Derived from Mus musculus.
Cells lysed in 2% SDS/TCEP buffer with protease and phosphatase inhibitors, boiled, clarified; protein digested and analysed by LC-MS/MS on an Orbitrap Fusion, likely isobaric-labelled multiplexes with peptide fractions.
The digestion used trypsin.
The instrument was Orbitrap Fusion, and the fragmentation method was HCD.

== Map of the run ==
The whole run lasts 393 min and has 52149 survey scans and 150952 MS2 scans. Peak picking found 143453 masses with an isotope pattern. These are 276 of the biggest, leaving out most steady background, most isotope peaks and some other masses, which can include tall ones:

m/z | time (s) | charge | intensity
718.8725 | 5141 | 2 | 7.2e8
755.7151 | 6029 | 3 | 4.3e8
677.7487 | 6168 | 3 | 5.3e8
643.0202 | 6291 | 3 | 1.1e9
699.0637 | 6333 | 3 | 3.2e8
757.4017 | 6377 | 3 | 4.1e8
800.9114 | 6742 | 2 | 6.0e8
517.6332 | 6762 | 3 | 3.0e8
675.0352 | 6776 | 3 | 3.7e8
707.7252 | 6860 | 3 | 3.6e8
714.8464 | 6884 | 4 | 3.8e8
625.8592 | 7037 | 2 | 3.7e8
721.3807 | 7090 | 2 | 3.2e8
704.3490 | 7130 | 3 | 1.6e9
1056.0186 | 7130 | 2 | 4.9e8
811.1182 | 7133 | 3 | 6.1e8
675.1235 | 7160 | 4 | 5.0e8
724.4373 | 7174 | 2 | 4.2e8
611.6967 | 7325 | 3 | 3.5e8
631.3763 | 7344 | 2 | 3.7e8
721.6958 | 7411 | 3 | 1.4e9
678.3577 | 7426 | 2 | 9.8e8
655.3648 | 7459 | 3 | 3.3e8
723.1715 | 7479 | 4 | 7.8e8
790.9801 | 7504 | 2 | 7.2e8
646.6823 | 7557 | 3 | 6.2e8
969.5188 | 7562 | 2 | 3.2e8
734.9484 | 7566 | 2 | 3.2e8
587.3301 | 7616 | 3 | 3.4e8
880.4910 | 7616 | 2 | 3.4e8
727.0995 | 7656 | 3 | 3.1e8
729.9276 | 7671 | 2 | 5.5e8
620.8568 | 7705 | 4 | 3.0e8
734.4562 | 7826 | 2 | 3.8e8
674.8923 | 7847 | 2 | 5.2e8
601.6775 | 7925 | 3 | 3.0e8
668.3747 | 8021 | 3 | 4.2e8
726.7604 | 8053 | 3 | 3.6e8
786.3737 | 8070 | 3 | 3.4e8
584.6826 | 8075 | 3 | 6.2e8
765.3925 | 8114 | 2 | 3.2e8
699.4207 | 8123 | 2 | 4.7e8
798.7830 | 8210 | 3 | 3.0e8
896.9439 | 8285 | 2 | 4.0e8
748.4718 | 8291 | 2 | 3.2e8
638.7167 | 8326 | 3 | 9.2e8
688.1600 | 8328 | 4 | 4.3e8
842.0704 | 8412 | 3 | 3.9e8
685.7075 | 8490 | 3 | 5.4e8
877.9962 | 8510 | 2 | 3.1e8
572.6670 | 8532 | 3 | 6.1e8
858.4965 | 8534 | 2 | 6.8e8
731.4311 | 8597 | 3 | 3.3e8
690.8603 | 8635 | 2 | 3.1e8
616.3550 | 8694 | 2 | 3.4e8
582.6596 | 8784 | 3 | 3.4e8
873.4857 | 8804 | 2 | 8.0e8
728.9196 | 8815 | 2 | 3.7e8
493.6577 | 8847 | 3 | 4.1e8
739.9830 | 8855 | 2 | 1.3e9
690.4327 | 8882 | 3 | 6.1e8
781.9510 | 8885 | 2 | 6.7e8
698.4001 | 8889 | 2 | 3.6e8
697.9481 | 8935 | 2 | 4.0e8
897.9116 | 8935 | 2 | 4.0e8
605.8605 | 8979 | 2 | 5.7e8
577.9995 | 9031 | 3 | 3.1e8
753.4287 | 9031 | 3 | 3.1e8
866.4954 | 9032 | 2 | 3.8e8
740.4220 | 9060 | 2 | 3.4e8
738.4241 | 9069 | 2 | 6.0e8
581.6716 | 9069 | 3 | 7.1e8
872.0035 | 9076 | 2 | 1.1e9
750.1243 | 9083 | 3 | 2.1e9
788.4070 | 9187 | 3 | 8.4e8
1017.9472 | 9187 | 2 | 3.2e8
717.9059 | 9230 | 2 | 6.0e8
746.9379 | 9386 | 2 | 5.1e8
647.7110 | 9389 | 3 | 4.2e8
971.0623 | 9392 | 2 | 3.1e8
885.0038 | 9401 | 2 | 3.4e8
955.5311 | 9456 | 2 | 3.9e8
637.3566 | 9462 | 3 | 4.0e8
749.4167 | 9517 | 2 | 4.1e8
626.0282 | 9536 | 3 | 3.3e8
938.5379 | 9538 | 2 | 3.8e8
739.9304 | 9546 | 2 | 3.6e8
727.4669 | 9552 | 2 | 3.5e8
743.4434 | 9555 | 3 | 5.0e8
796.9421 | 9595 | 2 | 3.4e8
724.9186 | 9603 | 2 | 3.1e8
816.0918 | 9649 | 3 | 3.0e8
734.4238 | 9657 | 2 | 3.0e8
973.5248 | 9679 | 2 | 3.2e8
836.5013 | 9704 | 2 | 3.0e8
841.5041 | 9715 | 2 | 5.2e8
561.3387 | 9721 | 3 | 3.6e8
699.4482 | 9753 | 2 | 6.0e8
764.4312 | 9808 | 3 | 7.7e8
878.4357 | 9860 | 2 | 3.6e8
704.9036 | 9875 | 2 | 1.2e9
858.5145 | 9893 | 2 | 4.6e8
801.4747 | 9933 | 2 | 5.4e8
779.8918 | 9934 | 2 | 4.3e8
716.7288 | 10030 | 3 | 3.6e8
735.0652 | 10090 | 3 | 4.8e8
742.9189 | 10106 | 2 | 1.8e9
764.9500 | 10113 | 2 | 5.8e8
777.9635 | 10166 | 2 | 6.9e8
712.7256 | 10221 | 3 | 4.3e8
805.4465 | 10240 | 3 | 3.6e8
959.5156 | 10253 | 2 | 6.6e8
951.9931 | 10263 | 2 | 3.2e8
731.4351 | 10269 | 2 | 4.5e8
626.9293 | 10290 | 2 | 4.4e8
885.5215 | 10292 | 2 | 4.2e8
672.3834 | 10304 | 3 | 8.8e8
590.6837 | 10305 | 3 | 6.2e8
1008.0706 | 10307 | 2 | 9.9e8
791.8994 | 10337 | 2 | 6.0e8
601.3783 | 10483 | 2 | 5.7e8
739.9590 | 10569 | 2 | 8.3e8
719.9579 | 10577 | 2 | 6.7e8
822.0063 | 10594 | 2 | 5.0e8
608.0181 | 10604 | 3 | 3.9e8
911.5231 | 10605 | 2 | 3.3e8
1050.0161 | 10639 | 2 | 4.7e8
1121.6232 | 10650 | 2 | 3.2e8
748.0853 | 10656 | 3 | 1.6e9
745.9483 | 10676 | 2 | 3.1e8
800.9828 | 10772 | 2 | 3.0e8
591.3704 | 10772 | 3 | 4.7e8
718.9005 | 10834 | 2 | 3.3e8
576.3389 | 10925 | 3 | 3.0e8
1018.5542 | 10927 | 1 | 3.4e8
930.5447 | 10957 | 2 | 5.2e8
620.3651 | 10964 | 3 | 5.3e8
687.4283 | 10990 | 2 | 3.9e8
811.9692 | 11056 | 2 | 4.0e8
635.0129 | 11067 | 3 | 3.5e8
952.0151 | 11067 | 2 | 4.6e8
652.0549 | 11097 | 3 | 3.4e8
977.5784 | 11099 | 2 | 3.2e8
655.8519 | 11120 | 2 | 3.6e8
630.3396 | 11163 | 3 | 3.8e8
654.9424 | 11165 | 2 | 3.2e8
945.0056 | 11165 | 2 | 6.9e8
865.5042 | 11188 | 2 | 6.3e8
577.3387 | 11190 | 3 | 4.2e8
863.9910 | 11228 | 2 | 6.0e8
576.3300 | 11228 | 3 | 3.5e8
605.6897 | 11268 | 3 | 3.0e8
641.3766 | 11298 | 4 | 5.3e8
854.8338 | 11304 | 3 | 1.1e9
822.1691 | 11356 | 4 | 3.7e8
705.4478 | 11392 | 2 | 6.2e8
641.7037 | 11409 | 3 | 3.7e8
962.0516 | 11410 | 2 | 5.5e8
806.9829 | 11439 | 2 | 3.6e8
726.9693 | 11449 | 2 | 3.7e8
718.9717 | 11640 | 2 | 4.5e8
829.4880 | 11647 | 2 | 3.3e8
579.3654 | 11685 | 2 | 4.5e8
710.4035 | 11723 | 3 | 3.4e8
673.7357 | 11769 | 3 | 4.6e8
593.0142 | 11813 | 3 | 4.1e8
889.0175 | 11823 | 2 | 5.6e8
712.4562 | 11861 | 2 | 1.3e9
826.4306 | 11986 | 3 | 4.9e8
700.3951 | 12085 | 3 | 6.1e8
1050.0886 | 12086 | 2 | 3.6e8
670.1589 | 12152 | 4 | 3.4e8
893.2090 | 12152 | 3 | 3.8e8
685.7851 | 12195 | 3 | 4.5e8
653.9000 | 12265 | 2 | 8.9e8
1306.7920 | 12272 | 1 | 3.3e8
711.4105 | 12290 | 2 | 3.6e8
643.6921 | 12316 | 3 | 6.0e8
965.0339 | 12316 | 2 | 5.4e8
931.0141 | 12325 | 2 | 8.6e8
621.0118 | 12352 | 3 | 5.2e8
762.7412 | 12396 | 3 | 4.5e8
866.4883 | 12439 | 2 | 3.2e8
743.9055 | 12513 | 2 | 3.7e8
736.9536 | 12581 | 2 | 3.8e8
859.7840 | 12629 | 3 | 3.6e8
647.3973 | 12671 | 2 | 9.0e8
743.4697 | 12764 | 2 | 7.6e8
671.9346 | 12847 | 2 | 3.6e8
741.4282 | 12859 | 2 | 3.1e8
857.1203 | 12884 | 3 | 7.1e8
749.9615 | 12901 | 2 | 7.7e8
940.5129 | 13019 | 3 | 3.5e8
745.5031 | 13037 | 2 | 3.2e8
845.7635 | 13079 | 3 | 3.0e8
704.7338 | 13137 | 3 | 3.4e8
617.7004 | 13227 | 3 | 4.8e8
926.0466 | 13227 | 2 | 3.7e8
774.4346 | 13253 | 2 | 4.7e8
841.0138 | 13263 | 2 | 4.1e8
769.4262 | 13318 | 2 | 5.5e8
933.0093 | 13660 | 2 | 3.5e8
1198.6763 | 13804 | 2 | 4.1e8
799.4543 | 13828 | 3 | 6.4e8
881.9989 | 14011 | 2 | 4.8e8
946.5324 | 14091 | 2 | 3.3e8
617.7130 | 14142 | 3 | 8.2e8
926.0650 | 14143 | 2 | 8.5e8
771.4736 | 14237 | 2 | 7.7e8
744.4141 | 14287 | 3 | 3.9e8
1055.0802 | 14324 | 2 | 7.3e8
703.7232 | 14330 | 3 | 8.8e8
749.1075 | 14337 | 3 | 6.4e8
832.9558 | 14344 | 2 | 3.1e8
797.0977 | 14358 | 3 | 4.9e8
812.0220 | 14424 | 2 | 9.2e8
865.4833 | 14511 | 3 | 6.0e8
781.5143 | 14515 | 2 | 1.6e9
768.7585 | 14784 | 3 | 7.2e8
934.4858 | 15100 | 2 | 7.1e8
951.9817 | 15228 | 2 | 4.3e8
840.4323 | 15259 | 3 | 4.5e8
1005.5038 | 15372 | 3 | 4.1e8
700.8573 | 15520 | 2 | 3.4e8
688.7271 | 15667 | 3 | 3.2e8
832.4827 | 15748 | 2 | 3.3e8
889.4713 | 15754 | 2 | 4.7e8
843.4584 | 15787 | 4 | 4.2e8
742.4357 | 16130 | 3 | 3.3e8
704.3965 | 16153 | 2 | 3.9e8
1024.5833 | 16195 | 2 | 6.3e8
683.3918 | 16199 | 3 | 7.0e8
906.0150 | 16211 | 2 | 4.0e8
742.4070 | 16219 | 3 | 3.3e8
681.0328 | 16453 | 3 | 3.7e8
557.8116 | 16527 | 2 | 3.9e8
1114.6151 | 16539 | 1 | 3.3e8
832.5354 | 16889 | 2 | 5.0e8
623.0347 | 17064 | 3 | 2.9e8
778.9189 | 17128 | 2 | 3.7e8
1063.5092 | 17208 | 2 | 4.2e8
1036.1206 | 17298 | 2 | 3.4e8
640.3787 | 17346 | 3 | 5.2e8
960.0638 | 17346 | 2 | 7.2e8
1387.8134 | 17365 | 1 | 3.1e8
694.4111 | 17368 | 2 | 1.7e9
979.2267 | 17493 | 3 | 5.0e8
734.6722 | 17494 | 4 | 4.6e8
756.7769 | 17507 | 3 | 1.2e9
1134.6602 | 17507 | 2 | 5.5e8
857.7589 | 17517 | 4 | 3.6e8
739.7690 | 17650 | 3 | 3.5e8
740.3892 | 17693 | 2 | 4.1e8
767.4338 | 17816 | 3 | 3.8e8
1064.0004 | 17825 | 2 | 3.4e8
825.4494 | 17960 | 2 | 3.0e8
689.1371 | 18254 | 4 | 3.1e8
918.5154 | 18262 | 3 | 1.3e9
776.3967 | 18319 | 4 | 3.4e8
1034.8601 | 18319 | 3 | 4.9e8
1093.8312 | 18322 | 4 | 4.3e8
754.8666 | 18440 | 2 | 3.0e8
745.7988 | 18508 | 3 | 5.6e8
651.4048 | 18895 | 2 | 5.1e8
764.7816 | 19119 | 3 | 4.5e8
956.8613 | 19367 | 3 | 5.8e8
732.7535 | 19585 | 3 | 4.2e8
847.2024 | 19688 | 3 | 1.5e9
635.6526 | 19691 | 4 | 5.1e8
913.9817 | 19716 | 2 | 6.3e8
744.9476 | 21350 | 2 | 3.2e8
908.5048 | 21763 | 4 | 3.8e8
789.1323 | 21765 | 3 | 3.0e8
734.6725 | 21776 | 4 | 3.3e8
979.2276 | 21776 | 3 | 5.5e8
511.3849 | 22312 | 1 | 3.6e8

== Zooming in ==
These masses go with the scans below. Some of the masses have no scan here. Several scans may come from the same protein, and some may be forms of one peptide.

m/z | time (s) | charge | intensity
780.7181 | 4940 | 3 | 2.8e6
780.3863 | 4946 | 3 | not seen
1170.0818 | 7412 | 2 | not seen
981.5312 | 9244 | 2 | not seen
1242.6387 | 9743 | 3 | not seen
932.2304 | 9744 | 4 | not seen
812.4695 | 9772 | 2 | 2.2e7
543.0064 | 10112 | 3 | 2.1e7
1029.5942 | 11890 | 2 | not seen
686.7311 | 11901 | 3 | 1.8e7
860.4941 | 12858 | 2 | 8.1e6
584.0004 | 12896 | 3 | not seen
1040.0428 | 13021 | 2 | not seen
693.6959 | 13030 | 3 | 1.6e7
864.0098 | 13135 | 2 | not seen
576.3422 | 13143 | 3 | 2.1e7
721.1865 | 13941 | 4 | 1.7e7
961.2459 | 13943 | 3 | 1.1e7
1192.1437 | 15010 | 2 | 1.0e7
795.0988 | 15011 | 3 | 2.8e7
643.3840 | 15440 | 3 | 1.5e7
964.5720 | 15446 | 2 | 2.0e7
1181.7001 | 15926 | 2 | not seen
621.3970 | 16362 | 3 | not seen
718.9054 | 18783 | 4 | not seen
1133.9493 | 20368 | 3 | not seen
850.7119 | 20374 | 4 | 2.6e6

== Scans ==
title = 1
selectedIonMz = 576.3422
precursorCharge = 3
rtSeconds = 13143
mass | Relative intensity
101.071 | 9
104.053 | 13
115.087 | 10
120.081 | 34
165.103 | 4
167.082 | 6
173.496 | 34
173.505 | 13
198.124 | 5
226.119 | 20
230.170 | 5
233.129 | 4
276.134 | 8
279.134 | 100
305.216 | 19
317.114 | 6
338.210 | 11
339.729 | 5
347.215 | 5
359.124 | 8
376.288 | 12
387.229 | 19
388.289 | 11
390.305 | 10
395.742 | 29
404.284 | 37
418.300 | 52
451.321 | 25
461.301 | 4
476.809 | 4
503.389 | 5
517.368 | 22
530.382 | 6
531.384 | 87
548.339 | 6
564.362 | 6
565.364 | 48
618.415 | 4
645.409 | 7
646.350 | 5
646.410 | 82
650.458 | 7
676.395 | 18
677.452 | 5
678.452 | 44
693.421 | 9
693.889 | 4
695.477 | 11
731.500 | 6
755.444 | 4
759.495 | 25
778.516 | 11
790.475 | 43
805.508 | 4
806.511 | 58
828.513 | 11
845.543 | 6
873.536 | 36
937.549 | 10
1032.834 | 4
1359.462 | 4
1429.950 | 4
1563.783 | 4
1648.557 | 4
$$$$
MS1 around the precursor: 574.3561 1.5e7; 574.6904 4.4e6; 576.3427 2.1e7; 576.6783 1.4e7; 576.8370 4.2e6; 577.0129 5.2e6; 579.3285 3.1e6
Ions assigned:
y(1)	451.32
y(2)	565.36
y(3)	693.42
y(3)++	347.22
y(4)	790.48
y(4)++	395.74
b(1)	418.30
b(2)	531.38
b(3)	678.45
b(4)	806.51
b(5)	937.55
y(2)-NH3	548.34
y(3)-NH3	676.40
y(4)-NH3++	387.23
a(1)	390.31
a(2)	503.39
a(3)	650.46
a(4)	778.52
int. PQ-CO	198.12
int. PQ	226.12
int. FQ	276.13
immonium Q	101.07
immonium M	104.05
immonium F	120.08
whole tag	305.22
Possible peptides: {"(tmtpro)-LIFQMPQNK(tmtpro)": 0.99}
Protein: Ras GTPase-activating-like protein IQGAP1 (Iqgap1, Q9JKF1) (or a close relative)

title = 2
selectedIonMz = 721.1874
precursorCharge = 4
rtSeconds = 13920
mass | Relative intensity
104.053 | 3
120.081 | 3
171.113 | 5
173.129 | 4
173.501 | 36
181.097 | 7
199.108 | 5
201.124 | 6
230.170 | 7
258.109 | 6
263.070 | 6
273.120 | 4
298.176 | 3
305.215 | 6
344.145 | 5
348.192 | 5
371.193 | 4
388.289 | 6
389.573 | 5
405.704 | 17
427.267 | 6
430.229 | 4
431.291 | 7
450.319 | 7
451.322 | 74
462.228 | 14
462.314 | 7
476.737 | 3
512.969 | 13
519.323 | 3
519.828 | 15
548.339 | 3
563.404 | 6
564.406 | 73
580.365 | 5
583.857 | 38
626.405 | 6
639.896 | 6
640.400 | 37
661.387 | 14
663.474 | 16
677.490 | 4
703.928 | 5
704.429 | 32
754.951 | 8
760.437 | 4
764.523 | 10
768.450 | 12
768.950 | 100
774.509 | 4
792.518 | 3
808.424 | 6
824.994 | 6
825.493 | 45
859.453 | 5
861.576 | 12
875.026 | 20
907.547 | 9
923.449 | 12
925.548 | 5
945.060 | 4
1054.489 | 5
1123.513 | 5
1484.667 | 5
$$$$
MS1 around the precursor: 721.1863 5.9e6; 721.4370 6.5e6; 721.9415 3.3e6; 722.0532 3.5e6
Ions assigned:
y(1)	451.32
y(2)	564.41
y(3)	663.47
y(4)	764.52
y(5)	861.58
y(5)++	431.29
b(3)++	462.31
b(4)++	519.83
b(5)++	583.86
b(6)++	640.40
b(7)++	704.43
b(8)++	768.95
b(9)++	825.49
b(10)++	875.03
b(11)++	925.55
b(8)-NH3++	760.44
b(12)-H2O++	945.06
int. PT-CO	171.11
int. VT-CO	173.13
int. PT-H2O	181.10
int. PT	199.11
int. VT	201.12
int. QE	258.11
int. TGN	273.12
int. PTV	298.18
int. IQE	371.19
whole tag	305.22
Possible peptides: {"(tmtpro)-SK(tmtpro)VDQIQEIVTGNPTVIK(tmtpro)": 0.99}
Protein: Ras GTPase-activating-like protein IQGAP1 (Iqgap1, Q9JKF1)

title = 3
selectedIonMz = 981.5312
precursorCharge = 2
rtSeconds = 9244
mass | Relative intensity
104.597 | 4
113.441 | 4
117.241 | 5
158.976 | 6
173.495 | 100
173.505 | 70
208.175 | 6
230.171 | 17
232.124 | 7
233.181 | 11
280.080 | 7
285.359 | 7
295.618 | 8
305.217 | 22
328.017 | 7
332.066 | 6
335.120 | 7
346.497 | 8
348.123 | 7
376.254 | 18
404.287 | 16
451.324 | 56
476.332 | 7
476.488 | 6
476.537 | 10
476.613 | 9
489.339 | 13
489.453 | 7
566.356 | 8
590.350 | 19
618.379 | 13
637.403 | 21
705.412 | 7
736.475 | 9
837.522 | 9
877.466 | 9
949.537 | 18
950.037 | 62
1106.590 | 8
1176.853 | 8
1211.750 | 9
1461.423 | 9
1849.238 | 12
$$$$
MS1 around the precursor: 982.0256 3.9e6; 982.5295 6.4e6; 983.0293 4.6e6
Ions assigned:
y(1)	451.32
y(2)	637.40
y(3)	736.48
y(4)	837.52
b(1)	376.25
b(2)	489.34
b(3)	618.38
b(4)	705.41
b(6)	877.47
precursor-CH4SO++	949.54
whole tag	305.22
Possible peptides: {"(tmtpro)-ALESGDM(ox)TTVWK(tmtpro)": 0.99}
Protein: Ras GTPase-activating-like protein IQGAP1 (Iqgap1, Q9JKF1)

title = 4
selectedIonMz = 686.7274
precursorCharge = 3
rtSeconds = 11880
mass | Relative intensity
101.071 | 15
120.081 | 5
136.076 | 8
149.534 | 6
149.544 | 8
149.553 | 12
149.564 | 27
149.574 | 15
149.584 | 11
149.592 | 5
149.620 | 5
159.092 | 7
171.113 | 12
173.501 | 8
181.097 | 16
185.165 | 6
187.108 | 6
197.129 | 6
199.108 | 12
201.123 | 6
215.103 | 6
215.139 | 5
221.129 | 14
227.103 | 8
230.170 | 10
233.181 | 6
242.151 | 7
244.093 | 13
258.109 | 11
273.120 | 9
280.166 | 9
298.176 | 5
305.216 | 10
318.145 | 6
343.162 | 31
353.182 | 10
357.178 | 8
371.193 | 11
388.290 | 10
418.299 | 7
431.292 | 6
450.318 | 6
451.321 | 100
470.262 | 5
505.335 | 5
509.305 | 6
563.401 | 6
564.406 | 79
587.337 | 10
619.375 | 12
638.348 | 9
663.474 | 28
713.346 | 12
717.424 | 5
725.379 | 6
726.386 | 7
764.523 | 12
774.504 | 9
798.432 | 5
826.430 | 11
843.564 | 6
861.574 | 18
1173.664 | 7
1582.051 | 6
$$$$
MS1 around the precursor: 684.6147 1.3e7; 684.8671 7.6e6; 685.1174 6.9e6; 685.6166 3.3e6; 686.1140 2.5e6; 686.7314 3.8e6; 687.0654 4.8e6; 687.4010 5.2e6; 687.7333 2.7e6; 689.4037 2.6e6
Relative to scan 2, the neutral mass is about 823.56 Da lighter. Recurring here: that scan's y(1), y(2), y(3), y(4), y(5) and y(5)++.
Ions assigned:
y(1)	451.32
y(2)	564.41
y(3)	663.47
y(4)	764.52
y(5)	861.57
y(5)++	431.29
b(2)	215.10
b(3)	343.16
b(6)	713.35
b(7)	826.43
y(5)-H2O	843.56
a(2)	187.11
a(7)	798.43
int. PT-CO	171.11
int. PT-H2O	181.10
int. PT	199.11
int. VT	201.12
int. QI	242.15
int. DQ	244.09
int. QE	258.11
int. TGN	273.12
int. PTV-H2O	280.17
int. PTV	298.18
int. IQE-H2O	353.18
int. DQI	357.18
int. IQE	371.19
int. QEIV	470.26
immonium Q	101.07
whole tag	305.22
Possible peptides: {"VDQIQEIVTGNPTVIK(tmtpro)": 0.99}
Protein: Ras GTPase-activating-like protein IQGAP1 (Iqgap1, Q9JKF1)

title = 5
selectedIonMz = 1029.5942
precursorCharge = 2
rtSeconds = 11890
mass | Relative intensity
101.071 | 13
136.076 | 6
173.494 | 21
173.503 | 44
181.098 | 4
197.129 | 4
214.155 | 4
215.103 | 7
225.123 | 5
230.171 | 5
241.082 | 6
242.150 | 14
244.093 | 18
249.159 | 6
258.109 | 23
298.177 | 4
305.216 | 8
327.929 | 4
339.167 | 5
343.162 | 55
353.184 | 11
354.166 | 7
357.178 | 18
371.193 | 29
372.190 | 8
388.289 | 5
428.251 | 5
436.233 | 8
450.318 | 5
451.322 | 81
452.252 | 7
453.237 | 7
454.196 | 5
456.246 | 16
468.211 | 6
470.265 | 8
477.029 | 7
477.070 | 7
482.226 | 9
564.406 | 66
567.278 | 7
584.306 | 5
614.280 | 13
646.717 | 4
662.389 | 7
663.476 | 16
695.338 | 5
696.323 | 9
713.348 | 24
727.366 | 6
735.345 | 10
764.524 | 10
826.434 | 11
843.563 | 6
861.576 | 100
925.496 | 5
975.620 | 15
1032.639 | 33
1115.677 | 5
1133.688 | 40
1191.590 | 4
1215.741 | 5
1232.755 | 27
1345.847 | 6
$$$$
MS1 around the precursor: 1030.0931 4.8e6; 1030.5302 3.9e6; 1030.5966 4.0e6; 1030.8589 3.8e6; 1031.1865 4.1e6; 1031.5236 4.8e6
Same neutral mass as scan 4, in a different charge state and at about the same time. Shared peaks include scan 4's b(3), b(6), b(7), y(1), y(2), y(3), y(4) and y(5).
Ions assigned:
y(1)	451.32
y(2)	564.41
y(3)	663.48
y(4)	764.52
y(5)	861.58
y(6)	975.62
y(7)	1032.64
y(8)	1133.69
y(9)	1232.76
y(10)	1345.85
b(2)	215.10
b(3)	343.16
b(4)	456.25
b(5)	584.31
b(6)	713.35
b(7)	826.43
b(8)	925.50
y(5)-H2O	843.56
y(8)-H2O	1115.68
y(9)-NH3	1215.74
b(5)-NH3	567.28
b(6)-H2O	695.34
b(6)-NH3	696.32
a(4)	428.25
int. QI-CO	214.16
int. QI	242.15
int. DQ	244.09
int. QE	258.11
int. PTV	298.18
int. IQE-H2O	353.18
int. DQI	357.18
int. IQE	371.19
int. VTGN	372.19
int. QEIV	470.27
immonium Q	101.07
whole tag	305.22
Possible peptides: {"VDQIQEIVTGNPTVIK(tmtpro)": 0.99}
Protein: Ras GTPase-activating-like protein IQGAP1 (Iqgap1, Q9JKF1)

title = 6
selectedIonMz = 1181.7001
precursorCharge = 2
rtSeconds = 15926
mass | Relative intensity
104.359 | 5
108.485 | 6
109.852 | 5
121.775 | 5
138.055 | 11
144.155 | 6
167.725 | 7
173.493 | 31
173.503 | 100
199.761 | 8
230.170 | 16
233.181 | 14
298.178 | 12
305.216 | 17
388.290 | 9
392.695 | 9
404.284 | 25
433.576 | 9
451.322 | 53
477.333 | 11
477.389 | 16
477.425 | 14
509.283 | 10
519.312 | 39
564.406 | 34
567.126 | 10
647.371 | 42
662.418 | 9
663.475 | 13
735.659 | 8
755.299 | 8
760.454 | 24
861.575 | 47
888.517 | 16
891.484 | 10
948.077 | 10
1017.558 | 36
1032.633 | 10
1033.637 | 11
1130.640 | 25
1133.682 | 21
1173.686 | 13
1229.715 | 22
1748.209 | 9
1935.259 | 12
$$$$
Against scan 5, this peptide measures about 304.21 Da heavier. Shared peaks include that scan's y(1), y(2), y(3), y(5), y(7) and y(8). Moved by the same mass: scan 5's b(2) to 519.31, b(3) to 647.37, b(4) to 760.45, b(5) to 888.52, b(6) to 1017.56.
Ions assigned:
y(1)	451.32
y(2)	564.41
y(3)	663.48
y(5)	861.58
y(7)	1032.63
y(8)	1133.68
b(1)	404.28
b(2)	519.31
b(3)	647.37
b(4)	760.45
b(5)	888.52
b(6)	1017.56
b(7)	1130.64
b(8)	1229.72
int. PTV	298.18
whole tag	305.22
y(7) isotope	1033.64
Possible peptides: {"(tmtpro)-VDQIQEIVTGNPTVIK(tmtpro)": 0.99}
Protein: Ras GTPase-activating-like protein IQGAP1 (Iqgap1, Q9JKF1)

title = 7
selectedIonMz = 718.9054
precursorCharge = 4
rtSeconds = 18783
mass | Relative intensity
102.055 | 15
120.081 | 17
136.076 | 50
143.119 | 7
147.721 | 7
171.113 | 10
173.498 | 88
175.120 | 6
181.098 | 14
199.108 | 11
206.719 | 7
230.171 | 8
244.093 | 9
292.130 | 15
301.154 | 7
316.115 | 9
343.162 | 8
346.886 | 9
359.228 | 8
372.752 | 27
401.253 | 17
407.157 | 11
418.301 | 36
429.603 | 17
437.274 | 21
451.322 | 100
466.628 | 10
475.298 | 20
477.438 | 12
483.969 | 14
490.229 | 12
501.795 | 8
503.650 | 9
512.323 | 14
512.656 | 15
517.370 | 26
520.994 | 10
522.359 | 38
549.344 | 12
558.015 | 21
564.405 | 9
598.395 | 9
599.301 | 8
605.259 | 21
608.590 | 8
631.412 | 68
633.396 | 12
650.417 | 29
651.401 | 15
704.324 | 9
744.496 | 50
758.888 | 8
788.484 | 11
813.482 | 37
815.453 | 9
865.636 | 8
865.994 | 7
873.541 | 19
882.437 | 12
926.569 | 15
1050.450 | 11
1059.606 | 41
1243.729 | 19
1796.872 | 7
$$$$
Ions assigned:
y(1)	451.32
y(2)	522.36
y(3)	650.42
y(4)	813.48
y(5)	926.57
y(11)++	815.45
b(1)	418.30
b(2)	517.37
b(3)	631.41
b(4)	744.50
b(5)	873.54
b(7)	1059.61
b(9)	1243.73
y(3)-NH3	633.40
int. GL-CO	143.12
int. GL	171.11
int. PT-H2O	181.10
int. PT	199.11
int. QD	244.09
int. YQ	292.13
int. EEG	316.12
int. QDV	343.16
int. YQD	407.16
int. PTYQ	490.23
int. PTYQD	605.26
int. PTYQDV	704.32
immonium E	102.06
immonium Y	136.08
Possible peptides: {"(tmtpro)-LVNLEEGLAPTYQDVLYQAK(tmtpro)": 0.99}
Protein: Ras GTPase-activating-like protein IQGAP1 (Iqgap1, Q9JKF1)

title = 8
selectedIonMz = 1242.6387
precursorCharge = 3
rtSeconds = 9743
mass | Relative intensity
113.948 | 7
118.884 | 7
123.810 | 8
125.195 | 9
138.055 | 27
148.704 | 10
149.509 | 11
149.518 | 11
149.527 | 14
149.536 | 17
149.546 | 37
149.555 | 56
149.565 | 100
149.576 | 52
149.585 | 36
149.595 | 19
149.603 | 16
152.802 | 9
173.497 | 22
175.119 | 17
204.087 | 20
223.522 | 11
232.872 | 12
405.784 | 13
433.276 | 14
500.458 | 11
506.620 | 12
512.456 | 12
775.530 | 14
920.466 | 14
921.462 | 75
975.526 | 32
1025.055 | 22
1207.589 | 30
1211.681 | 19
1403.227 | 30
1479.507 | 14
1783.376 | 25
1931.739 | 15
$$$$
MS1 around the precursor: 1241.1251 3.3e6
Ions assigned:
y(1)	175.12
y(11)	1207.59
y(23)++	1403.23
b(1)	433.28
b(6)	921.46
b(12)++	975.53
b(13)++	1025.06
Possible peptides: {"(tmtpro)-QSGQTDPLQK(tmtpro)EEVQAGVDAANSAAQQYQR": 0.60}
Protein: Ras GTPase-activating-like protein IQGAP1 (Iqgap1, Q9JKF1), if the peptide is right

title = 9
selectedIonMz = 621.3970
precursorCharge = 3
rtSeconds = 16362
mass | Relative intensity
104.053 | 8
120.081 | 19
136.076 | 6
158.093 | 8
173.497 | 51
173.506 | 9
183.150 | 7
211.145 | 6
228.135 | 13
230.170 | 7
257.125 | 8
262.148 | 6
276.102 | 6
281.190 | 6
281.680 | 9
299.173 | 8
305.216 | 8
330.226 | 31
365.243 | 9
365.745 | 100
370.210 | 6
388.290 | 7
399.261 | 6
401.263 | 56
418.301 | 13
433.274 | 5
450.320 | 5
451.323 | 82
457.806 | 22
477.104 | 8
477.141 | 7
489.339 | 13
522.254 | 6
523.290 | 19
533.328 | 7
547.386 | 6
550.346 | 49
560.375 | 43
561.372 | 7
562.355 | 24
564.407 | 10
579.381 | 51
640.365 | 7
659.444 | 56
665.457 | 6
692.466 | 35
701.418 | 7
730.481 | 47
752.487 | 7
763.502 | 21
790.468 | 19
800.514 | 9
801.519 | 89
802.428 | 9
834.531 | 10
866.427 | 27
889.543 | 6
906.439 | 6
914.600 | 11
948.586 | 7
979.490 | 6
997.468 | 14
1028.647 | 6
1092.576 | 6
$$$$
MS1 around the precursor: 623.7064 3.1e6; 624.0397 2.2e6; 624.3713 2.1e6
Ions assigned:
y(1)	451.32
y(2)	579.38
y(3)	692.47
y(4)	763.50
y(6)	948.59
b(1)	418.30
b(2)	489.34
b(3)	560.38
b(4)	659.44
b(5)	730.48
b(6)	801.52
b(7)	914.60
b(8)	1028.65
y(2)-H2O	561.37
y(2)-NH3	562.36
y(2)-NH3++	281.68
int. IN	228.14
int. NAA	257.13
int. AIN	299.17
int. AAIN	370.21
whole tag	305.22
Possible peptides: {"(tmtpro)-LAAVAAINAAIQK(tmtpro)": 0.99}
Protein: Ras GTPase-activating-like protein IQGAP1 (Iqgap1, Q9JKF1)

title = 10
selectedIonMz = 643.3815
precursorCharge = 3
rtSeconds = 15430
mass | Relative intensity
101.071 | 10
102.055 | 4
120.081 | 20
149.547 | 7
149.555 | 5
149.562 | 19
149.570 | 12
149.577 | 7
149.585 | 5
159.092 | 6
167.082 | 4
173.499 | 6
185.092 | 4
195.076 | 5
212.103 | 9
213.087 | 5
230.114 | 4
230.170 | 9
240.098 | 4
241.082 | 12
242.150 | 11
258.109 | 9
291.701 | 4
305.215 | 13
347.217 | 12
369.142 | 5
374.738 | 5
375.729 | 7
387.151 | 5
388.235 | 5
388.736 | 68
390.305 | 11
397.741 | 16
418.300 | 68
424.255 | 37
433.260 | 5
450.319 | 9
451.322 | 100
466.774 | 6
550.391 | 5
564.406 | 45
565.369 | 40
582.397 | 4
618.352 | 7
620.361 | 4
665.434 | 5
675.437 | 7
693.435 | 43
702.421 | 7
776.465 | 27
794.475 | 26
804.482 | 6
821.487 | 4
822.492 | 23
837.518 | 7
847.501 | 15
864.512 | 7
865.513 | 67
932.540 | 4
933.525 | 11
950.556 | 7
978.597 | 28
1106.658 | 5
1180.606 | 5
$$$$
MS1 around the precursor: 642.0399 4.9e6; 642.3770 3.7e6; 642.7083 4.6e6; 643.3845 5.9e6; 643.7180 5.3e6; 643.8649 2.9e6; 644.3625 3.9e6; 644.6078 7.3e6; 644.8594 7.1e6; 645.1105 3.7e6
Ions assigned:
y(1)	451.32
y(2)	564.41
y(4)	822.49
y(5)	950.56
b(1)	418.30
b(2)	565.37
b(4)	794.48
b(5)	865.51
b(6)	978.60
b(7)	1106.66
y(3)-H2O	675.44
y(4)-H2O	804.48
y(5)-H2O	932.54
y(5)-NH3	933.53
y(5)-H2O++	466.77
b(4)-H2O	776.47
b(5)-H2O	847.50
a(1)	390.31
a(3)	665.43
a(5)	837.52
int. QT-H2O	212.10
int. QT	230.11
int. QE-H2O	240.10
int. LQ	242.15
int. QE	258.11
int. QEE-H2O	369.14
int. QEE	387.15
immonium Q	101.07
immonium E	102.06
immonium F	120.08
whole tag	305.22
Possible peptides: {"(tmtpro)-LFQTALQEEIK(tmtpro)": 0.99}
Protein: Ras GTPase-activating-like protein IQGAP1 (Iqgap1, Q9JKF1)

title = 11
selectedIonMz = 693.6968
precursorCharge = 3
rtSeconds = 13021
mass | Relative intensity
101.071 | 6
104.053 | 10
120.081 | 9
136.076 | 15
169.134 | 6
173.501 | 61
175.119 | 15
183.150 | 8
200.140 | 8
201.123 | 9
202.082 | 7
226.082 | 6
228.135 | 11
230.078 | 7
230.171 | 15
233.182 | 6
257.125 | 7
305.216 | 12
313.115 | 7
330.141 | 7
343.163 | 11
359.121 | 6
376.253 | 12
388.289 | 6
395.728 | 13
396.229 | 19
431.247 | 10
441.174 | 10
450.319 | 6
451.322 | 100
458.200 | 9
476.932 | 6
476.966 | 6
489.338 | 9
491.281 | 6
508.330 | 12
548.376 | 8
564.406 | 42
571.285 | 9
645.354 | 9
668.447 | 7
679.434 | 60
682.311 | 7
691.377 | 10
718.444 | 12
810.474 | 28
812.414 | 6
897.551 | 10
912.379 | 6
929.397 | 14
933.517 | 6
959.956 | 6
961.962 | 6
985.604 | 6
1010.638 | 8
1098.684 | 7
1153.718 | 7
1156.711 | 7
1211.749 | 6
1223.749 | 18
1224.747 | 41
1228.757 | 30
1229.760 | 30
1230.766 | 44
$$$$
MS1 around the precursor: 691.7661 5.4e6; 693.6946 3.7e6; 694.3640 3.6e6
Ions assigned:
y(1)	451.32
y(2)	564.41
y(3)	679.43
y(4)	810.47
b(2)	202.08
b(3)	330.14
b(4)	458.20
b(5)	571.29
b(8)	929.40
b(3)-NH3	313.12
b(4)-NH3	441.17
b(6)-H2O	682.31
b(8)-NH3	912.38
int. NDL	343.16
int. END	359.12
immonium Q	101.07
immonium M	104.05
whole tag	305.22
Possible peptides: {"SNQQLENDLNLMDIK(tmtpro)": 0.99}
Protein: Ras GTPase-activating-like protein IQGAP1 (Iqgap1, Q9JKF1)

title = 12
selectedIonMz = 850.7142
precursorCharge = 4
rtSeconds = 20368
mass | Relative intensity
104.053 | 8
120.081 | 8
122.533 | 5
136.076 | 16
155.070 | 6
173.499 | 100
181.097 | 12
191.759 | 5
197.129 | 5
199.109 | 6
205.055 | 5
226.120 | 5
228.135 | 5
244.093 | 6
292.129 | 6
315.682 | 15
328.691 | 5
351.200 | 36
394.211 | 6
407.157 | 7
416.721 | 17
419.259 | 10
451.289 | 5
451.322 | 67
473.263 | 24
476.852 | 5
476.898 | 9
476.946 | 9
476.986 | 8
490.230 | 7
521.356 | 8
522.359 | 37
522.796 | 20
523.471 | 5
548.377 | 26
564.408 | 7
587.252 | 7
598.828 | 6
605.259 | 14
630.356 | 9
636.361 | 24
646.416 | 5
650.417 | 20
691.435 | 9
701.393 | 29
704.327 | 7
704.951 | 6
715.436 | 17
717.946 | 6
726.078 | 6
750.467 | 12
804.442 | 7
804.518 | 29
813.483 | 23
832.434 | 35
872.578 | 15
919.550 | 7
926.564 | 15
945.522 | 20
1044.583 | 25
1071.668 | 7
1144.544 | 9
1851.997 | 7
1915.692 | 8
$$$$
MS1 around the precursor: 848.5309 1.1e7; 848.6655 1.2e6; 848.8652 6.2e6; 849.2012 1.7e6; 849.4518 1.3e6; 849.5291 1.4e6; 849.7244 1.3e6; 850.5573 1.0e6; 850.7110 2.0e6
Against scan 7, the neutral mass is about 527.24 Da heavier. Shared peaks include that scan's y(1), y(2), y(3), y(4) and y(5). Moved by the same mass: scan 7's b(1) to 945.52 (b(6) here), b(2) to 1044.58 (b(7) here).
Ions assigned:
y(1)	451.32
y(2)	522.36
y(3)	650.42
y(4)	813.48
y(5)	926.56
b(1)	419.26
b(3)	630.36
b(4)	701.39
b(5)	832.43
b(6)	945.52
b(7)	1044.58
a(5)	804.44
int. YQD	407.16
int. PTYQ	490.23
int. PTYQD	605.26
int. PTYQDV	704.33
immonium M	104.05
immonium Y	136.08
Possible peptides: {"(tmtpro)-NPNAMLVNLEEGLAPTYQDVLYQAK(tmtpro)": 0.90}
Protein: Ras GTPase-activating-like protein IQGAP1 (Iqgap1, Q9JKF1)

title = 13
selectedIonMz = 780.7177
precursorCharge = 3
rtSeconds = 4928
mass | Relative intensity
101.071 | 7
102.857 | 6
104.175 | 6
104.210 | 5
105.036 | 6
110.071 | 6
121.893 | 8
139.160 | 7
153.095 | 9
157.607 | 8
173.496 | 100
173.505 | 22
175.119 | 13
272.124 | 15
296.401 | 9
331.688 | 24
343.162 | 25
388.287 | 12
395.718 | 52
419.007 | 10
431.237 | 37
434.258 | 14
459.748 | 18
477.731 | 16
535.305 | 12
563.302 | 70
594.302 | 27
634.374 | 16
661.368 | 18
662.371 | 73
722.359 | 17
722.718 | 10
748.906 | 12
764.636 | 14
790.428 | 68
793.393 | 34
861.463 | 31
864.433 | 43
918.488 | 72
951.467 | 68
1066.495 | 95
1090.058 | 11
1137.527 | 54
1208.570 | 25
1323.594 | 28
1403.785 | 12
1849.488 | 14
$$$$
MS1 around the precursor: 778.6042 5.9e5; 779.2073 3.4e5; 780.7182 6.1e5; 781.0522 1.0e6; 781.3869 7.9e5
Ions assigned:
y(1)	175.12
y(4)	594.30
y(5)	722.36
y(6)	793.39
y(7)	864.43
y(8)	951.47
y(9)	1066.50
y(10)	1137.53
y(11)	1208.57
y(12)	1323.59
b(1)	434.26
b(2)	563.30
b(3)	662.37
b(4)	790.43
b(5)	861.46
b(6)	918.49
a(2)	535.31
a(3)	634.37
int. GVD	272.12
int. AGVD	343.16
immonium Q	101.07
Possible peptides: {"(tmtpro)-EEVQAGVDAAN(deam)SAAQQYQR": 0.99}
Protein: Ras GTPase-activating-like protein IQGAP1 (Iqgap1, Q9JKF1)

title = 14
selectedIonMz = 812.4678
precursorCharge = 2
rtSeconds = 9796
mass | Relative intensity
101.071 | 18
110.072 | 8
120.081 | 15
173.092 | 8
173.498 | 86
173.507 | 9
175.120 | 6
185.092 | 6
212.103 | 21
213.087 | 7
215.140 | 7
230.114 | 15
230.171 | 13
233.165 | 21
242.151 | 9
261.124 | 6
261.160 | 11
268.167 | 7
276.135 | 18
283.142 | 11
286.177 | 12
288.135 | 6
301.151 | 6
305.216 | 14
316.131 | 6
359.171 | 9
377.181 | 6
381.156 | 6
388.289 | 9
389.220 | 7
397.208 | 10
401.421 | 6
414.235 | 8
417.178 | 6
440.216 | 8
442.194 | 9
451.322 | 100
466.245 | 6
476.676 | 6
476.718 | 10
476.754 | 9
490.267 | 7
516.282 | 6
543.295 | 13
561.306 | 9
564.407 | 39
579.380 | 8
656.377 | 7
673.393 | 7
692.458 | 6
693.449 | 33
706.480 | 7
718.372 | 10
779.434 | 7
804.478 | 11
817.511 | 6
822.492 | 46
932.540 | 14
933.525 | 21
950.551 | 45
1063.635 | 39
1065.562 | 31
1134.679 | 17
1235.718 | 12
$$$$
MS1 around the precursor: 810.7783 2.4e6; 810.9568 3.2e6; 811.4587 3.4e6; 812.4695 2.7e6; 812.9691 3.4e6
Compared with scan 10, the neutral mass is about 304.20 Da lighter. Shared peaks include scan 10's y(1), y(2), y(4) and y(5). Shifted by that mass: that scan's b(2) to 261.16, b(4) to 490.27, b(5) to 561.31.
Ions assigned:
y(1)	451.32
y(2)	564.41
y(3)	693.45
y(4)	822.49
y(5)	950.55
y(6)	1063.64
y(7)	1134.68
y(8)	1235.72
b(2)	261.16
b(3)	389.22
b(4)	490.27
b(5)	561.31
y(4)-H2O	804.48
y(5)-H2O	932.54
y(5)-NH3	933.53
y(9)-H2O++	673.39
b(5)-H2O	543.30
b(6)-H2O	656.38
a(2)	233.17
int. TA	173.09
int. QT-H2O	212.10
int. QT	230.11
int. LQ	242.15
int. TAL-H2O	268.17
int. FQ	276.14
int. QTA-H2O	283.14
int. TAL	286.18
int. QTA	301.15
int. FQT-H2O	359.17
int. FQT	377.18
int. QTAL	414.24
immonium Q	101.07
immonium F	120.08
whole tag	305.22
Possible peptides: {"LFQTALQEEIK(tmtpro)": 0.99}
Protein: Ras GTPase-activating-like protein IQGAP1 (Iqgap1, Q9JKF1)

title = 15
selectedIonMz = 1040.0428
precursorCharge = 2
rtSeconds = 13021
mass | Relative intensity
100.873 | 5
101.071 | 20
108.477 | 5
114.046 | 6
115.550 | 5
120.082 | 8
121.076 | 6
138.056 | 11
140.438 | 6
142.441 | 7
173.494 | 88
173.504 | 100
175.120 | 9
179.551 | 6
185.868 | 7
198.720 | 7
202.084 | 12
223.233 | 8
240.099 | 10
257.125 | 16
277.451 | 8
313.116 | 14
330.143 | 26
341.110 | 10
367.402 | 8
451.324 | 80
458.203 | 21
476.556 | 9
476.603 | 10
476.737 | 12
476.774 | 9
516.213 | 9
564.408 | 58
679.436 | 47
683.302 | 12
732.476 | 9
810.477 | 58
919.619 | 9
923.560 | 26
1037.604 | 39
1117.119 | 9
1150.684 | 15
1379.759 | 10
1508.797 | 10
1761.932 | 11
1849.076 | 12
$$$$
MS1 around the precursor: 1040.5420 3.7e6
Same neutral mass as scan 11, at another charge and at about the same time. The peaks in common include scan 11's b(2), b(3), b(4), y(1), y(2), y(3) and y(4).
Ions assigned:
y(1)	451.32
y(2)	564.41
y(3)	679.44
y(4)	810.48
y(5)	923.56
y(6)	1037.60
y(7)	1150.68
y(9)	1379.76
y(10)	1508.80
b(2)	202.08
b(3)	330.14
b(4)	458.20
b(3)-NH3	313.12
b(6)-NH3	683.30
int. QQ	257.13
immonium Q	101.07
Possible peptides: {"SNQQLENDLNLMDIK(tmtpro)": 0.99}
Protein: Ras GTPase-activating-like protein IQGAP1 (Iqgap1, Q9JKF1)

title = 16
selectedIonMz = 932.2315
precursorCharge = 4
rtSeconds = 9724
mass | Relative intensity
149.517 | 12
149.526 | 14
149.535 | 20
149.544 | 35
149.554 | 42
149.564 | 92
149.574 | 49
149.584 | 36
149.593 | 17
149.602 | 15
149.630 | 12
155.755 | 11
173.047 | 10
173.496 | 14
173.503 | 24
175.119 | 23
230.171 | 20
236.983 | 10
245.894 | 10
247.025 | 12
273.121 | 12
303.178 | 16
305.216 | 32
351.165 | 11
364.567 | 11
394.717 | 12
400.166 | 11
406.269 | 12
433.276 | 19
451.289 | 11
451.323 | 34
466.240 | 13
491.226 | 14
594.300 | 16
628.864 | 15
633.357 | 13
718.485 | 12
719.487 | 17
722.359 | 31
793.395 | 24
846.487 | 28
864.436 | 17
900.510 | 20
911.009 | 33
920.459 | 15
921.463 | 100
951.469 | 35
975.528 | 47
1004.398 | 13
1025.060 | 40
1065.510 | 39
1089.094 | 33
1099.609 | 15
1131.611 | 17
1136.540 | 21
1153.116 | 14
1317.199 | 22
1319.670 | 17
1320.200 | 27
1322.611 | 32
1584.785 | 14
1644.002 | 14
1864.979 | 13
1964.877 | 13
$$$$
Relative to scan 13, this peptide measures about 1385.77 Da heavier. The peaks in common include that scan's y(1), y(4), y(5), y(6), y(7) and y(8).
Ions assigned:
y(1)	175.12
y(2)	303.18
y(3)	466.24
y(4)	594.30
y(5)	722.36
y(6)	793.40
y(7)	864.44
y(8)	951.47
y(9)	1065.51
y(10)	1136.54
y(12)	1322.61
b(1)	433.28
b(6)	921.46
b(8)	1131.61
b(10)++	846.49
b(11)++	911.01
b(12)++	975.53
b(13)++	1025.06
b(14)++	1089.09
b(16)++	1153.12
int. SGQ	273.12
int. AQQY	491.23
whole tag	305.22
Possible peptides: {"(tmtpro)-QSGQTDPLQK(tmtpro)EEVQAGVDAANSAAQQYQR": 0.99}
Protein: Ras GTPase-activating-like protein IQGAP1 (Iqgap1, Q9JKF1)

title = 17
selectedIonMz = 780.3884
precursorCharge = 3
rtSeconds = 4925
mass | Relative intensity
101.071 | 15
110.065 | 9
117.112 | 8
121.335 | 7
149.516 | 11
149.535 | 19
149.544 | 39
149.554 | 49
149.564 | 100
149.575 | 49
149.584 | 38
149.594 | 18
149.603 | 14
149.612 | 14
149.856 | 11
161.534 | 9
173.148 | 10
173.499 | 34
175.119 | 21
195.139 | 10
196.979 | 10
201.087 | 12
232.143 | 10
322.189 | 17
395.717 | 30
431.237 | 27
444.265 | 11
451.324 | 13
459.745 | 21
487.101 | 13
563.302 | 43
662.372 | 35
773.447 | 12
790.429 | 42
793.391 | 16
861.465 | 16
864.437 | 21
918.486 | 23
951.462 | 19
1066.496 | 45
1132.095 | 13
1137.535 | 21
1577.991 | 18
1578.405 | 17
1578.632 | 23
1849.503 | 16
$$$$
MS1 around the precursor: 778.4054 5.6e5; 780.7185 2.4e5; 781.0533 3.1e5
Relative to scan 13, the neutral mass is about 0.99 Da lighter. Shared peaks include scan 13's b(3), b(4), b(5), b(6), y(1), y(6), y(7) and y(8).
Ions assigned:
y(1)	175.12
y(6)	793.39
y(7)	864.44
y(8)	951.46
b(2)	563.30
b(3)	662.37
b(4)	790.43
b(5)	861.47
b(6)	918.49
immonium Q	101.07
Possible peptides: {"(tmtpro)-EEVQAGVDAANSAAQQYQR": 0.99}
Protein: Ras GTPase-activating-like protein IQGAP1 (Iqgap1, Q9JKF1)

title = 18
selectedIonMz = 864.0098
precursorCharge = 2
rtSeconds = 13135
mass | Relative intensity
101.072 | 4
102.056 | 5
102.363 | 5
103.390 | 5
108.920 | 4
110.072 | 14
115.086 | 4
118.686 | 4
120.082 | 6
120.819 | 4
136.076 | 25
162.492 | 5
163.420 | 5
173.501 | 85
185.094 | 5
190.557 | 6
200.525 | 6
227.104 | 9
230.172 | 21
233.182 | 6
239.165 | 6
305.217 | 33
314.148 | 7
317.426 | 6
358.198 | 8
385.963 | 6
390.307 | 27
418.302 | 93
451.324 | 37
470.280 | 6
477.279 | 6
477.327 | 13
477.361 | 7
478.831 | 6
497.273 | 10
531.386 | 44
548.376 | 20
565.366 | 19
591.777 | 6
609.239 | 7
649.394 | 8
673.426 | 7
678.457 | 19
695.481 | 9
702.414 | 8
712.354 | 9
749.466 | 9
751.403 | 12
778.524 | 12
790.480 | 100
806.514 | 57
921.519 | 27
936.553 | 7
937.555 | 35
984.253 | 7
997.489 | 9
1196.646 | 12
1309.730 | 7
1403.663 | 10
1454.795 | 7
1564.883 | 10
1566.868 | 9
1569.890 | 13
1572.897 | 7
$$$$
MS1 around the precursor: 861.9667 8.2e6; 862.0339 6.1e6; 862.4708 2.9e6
Same neutral mass as scan 1, at another charge and at about the same time. Recurring here: scan 1's b(1), b(2), b(3), b(4), b(5), y(1), y(2) and y(4).
Ions assigned:
y(1)	451.32
y(2)	565.37
y(4)	790.48
y(5)	921.52
y(7)	1196.65
y(8)	1309.73
b(1)	418.30
b(2)	531.39
b(3)	678.46
b(4)	806.51
b(5)	937.56
a(1)	390.31
a(4)	778.52
immonium Q	101.07
immonium F	120.08
whole tag	305.22
Possible peptides: {"(tmtpro)-LIFQMPQNK(tmtpro)": 0.99}
Protein: Ras GTPase-activating-like protein IQGAP1 (Iqgap1, Q9JKF1) (or a close relative)

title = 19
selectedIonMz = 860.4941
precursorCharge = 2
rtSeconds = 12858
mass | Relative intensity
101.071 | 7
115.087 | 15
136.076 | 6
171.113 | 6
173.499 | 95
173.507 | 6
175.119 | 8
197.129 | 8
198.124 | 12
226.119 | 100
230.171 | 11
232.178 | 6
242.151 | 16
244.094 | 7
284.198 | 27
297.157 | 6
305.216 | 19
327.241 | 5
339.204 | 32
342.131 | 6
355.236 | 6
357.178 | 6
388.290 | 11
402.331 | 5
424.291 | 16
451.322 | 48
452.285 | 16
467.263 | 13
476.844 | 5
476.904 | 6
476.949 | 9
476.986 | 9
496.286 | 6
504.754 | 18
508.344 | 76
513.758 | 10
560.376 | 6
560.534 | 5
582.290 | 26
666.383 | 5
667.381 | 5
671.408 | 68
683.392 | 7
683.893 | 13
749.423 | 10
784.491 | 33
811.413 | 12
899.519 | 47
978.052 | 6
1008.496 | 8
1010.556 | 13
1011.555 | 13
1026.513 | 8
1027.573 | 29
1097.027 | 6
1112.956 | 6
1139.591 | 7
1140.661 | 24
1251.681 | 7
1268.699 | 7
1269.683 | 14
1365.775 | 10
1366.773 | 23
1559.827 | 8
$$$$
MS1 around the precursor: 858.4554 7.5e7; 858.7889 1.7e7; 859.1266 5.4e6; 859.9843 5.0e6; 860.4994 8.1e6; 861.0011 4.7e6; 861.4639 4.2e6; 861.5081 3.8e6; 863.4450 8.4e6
Ions assigned:
y(1)	451.32
y(2)	508.34
y(3)	671.41
y(4)	784.49
y(5)	899.52
y(6)	1027.57
y(7)	1140.66
y(9)	1365.78
y(9)++	683.39
b(2)	171.11
b(3)	284.20
b(4)	355.24
b(5)	452.29
b(12)	1269.68
y(6)-NH3	1010.56
b(12)-H2O	1251.68
a(4)	327.24
a(5)	424.29
int. PQ-CO	198.12
int. PQ	226.12
int. QI	242.15
int. QD	244.09
int. APQ	297.16
int. PQI	339.20
int. IQD	357.18
int. PQIQ	467.26
int. PQIQD	582.29
immonium Q	101.07
immonium Y	136.08
whole tag	305.22
y(6)-NH3 isotope	1011.56
Possible peptides: {"LGLAPQIQDLYGK(tmtpro)": 0.90}
Protein: Ras GTPase-activating-like protein IQGAP1 (Iqgap1, Q9JKF1)

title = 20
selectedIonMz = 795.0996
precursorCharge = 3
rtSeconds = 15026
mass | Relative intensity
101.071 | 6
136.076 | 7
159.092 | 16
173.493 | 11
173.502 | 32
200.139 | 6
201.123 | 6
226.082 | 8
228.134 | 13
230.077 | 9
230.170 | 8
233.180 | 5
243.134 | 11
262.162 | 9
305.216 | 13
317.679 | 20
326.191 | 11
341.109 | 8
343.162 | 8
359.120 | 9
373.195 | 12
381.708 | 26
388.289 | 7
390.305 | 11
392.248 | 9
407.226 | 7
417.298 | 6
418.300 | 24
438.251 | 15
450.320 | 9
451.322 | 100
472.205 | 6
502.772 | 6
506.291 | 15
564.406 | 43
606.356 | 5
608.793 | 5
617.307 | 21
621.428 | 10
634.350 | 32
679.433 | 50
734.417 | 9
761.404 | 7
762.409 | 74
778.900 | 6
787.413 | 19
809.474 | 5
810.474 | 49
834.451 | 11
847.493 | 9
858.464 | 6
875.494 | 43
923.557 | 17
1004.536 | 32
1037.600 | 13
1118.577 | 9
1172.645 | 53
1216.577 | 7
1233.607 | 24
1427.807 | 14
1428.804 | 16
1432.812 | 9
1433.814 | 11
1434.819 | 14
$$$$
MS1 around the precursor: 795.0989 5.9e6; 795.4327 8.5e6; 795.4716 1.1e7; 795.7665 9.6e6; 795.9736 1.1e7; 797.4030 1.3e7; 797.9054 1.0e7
Against scan 15, this peptide measures about 304.21 Da heavier. Recurring here: that scan's y(1), y(2), y(3), y(4), y(5) and y(6). Shifted by that mass: that scan's b(2) to 506.29, b(3) to 634.35, b(4) to 762.41.
Ions assigned:
y(1)	451.32
y(2)	564.41
y(3)	679.43
y(4)	810.47
y(5)	923.56
y(6)	1037.60
b(1)	392.25
b(2)	506.29
b(3)	634.35
b(4)	762.41
b(5)	875.49
b(6)	1004.54
b(7)	1118.58
b(8)	1233.61
b(5)-NH3	858.46
b(8)-NH3	1216.58
a(3)	606.36
a(4)	734.42
a(5)	847.49
int. LN-CO	200.14
int. LN	228.13
int. ND	230.08
int. LE	243.13
int. END-H2O	341.11
int. NDL	343.16
int. END	359.12
int. LEND	472.21
immonium Q	101.07
whole tag	305.22
Possible peptides: {"(tmtpro)-SNQQLENDLNLMDIK(tmtpro)": 0.99}
Protein: Ras GTPase-activating-like protein IQGAP1 (Iqgap1, Q9JKF1)

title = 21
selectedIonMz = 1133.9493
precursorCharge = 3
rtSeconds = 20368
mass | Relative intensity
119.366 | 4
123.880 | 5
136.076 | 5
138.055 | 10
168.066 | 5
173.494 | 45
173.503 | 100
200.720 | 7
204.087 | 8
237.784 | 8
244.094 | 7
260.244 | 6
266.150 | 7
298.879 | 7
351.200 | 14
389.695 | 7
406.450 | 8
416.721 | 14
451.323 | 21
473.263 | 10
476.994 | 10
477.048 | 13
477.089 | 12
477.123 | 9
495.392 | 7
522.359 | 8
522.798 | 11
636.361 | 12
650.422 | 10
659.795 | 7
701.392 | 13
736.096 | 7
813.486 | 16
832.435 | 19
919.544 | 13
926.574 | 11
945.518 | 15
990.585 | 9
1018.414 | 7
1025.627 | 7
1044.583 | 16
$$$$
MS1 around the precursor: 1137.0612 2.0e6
The same neutral mass as scan 12, in a different charge state and at about the same time. The peaks in common include scan 12's b(5), b(6), b(7), y(1), y(2), y(3), y(4) and y(5).
Ions assigned:
y(1)	451.32
y(2)	522.36
y(3)	650.42
y(4)	813.49
y(5)	926.57
y(6)	1025.63
b(4)	701.39
b(5)	832.44
b(6)	945.52
b(7)	1044.58
immonium Y	136.08
Possible peptides: {"(tmtpro)-NPNAMLVNLEEGLAPTYQDVLYQAK(tmtpro)": 0.90}
Protein: Ras GTPase-activating-like protein IQGAP1 (Iqgap1, Q9JKF1)

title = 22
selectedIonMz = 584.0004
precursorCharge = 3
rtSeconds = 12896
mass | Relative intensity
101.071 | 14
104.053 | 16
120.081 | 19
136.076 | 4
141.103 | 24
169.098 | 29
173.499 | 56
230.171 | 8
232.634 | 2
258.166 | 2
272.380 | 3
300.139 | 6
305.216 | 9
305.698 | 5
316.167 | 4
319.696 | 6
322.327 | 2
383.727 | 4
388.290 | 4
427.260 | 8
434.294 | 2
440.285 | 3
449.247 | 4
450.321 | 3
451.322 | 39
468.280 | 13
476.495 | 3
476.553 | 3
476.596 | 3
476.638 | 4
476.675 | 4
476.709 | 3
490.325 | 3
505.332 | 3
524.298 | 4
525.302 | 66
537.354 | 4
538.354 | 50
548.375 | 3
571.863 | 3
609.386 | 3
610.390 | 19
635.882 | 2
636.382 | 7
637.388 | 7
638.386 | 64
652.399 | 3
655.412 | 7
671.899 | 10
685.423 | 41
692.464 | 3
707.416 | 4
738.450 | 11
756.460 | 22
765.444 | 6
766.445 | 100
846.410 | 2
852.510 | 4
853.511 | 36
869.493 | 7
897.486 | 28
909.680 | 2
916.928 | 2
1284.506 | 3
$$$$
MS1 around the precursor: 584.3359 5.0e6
Ions assigned:
y(1)	451.32
y(2)	538.35
y(3)	685.42
y(4)	756.46
y(5)	853.51
y(5)++	427.26
b(1)	468.28
b(2)	525.30
b(3)	638.39
b(4)	766.45
b(5)	897.49
y(1)-NH3	434.29
y(4)-H2O	738.45
a(1)	440.29
a(3)	610.39
a(5)	869.49
int. PA-CO	141.10
int. PA	169.10
int. MPA	300.14
int. PAF	316.17
immonium Q	101.07
immonium M	104.05
immonium F	120.08
immonium Y	136.08
whole tag	305.22
Possible peptides: {"(tmtpro)-YGIQMPAFSK(tmtpro)": 0.99}
Protein: Ras GTPase-activating-like protein IQGAP1 (Iqgap1, Q9JKF1) (or a close relative)

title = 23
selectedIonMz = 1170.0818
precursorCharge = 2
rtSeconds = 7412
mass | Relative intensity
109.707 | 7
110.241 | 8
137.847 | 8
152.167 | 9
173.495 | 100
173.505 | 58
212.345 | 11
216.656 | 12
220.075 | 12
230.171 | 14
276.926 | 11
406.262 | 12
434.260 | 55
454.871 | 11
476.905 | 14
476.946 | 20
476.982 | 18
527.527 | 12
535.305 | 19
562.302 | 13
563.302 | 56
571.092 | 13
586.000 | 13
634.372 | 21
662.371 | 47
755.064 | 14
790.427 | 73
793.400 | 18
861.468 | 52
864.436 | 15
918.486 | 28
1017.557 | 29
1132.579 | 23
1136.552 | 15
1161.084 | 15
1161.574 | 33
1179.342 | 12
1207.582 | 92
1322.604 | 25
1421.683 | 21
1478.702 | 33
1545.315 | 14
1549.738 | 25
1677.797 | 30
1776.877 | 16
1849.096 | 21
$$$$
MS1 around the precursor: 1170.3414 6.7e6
The same neutral mass as scan 17, at another charge, but 41 min later. The peaks in common include that scan's b(2), b(3), b(4), b(5), b(6), y(6) and y(7).
Ions assigned:
y(6)	793.40
y(7)	864.44
y(10)	1136.55
y(11)	1207.58
y(12)	1322.60
y(13)	1421.68
y(14)	1478.70
y(15)	1549.74
y(16)	1677.80
y(17)	1776.88
b(1)	434.26
b(2)	563.30
b(3)	662.37
b(4)	790.43
b(5)	861.47
b(6)	918.49
b(7)	1017.56
b(8)	1132.58
a(1)	406.26
a(2)	535.31
a(3)	634.37
precursor-H2O++	1161.08
precursor-NH3++	1161.57
Possible peptides: {"(tmtpro)-EEVQAGVDAANSAAQQYQR": 0.99}
Protein: Ras GTPase-activating-like protein IQGAP1 (Iqgap1, Q9JKF1)

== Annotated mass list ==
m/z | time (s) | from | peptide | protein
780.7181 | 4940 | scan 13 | (tmtpro)-EEVQAGVDAAN(deam)SAAQQYQR | Iqgap1
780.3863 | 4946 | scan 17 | (tmtpro)-EEVQAGVDAANSAAQQYQR | Iqgap1
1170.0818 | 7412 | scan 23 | (tmtpro)-EEVQAGVDAANSAAQQYQR | Iqgap1
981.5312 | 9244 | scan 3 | (tmtpro)-ALESGDM(ox)TTVWK(tmtpro) | Iqgap1
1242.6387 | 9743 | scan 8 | (tmtpro)-QSGQTDPLQK(tmtpro)EEVQAGVDAANSAAQQYQR (uncertain) | Iqgap1, if the peptide is right
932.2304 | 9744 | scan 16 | (tmtpro)-QSGQTDPLQK(tmtpro)EEVQAGVDAANSAAQQYQR | Iqgap1
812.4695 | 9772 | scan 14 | LFQTALQEEIK(tmtpro) | Iqgap1
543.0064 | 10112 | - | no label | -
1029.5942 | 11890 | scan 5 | VDQIQEIVTGNPTVIK(tmtpro) | Iqgap1
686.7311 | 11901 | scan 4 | VDQIQEIVTGNPTVIK(tmtpro) | Iqgap1
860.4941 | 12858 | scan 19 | LGLAPQIQDLYGK(tmtpro) | Iqgap1
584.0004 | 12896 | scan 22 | (tmtpro)-YGIQMPAFSK(tmtpro) | Iqgap1 (or a close relative)
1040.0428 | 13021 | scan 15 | SNQQLENDLNLMDIK(tmtpro) | Iqgap1
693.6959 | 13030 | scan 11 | SNQQLENDLNLMDIK(tmtpro) | Iqgap1
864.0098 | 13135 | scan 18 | (tmtpro)-LIFQMPQNK(tmtpro) | Iqgap1 (or a close relative)
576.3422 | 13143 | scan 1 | (tmtpro)-LIFQMPQNK(tmtpro) | Iqgap1 (or a close relative)
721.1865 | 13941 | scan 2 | (tmtpro)-SK(tmtpro)VDQIQEIVTGNPTVIK(tmtpro) | Iqgap1
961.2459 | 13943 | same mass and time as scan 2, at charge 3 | (tmtpro)-SK(tmtpro)VDQIQEIVTGNPTVIK(tmtpro) | Iqgap1
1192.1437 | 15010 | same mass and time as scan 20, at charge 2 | (tmtpro)-SNQQLENDLNLMDIK(tmtpro) | Iqgap1
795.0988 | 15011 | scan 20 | (tmtpro)-SNQQLENDLNLMDIK(tmtpro) | Iqgap1
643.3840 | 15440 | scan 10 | (tmtpro)-LFQTALQEEIK(tmtpro) | Iqgap1
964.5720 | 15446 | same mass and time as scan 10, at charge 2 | (tmtpro)-LFQTALQEEIK(tmtpro) | Iqgap1
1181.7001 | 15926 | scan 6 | (tmtpro)-VDQIQEIVTGNPTVIK(tmtpro) | Iqgap1
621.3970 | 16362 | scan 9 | (tmtpro)-LAAVAAINAAIQK(tmtpro) | Iqgap1
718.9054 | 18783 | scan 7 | (tmtpro)-LVNLEEGLAPTYQDVLYQAK(tmtpro) | Iqgap1
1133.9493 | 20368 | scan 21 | (tmtpro)-NPNAMLVNLEEGLAPTYQDVLYQAK(tmtpro) | Iqgap1
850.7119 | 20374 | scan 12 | (tmtpro)-NPNAMLVNLEEGLAPTYQDVLYQAK(tmtpro) | Iqgap1

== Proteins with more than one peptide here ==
- Scans 1, 2, 3, 4, 5, 6, 7, 9, 10, 11, 12, 13, 14, 15, 16, 17, 18, 19, 20, 21, 22 and 23: 13 peptides of Ras GTPase-activating-like protein IQGAP1 (Iqgap1, Q9JKF1). These scans cover residues 162-174, 192-201, 242-266, 359-387, 389-401, 466-477, 902-916, 989-997 and 1025-1053 of its 1657 residues. 2 of the peptides could also come from a close relative. Scan 8 may belong here too.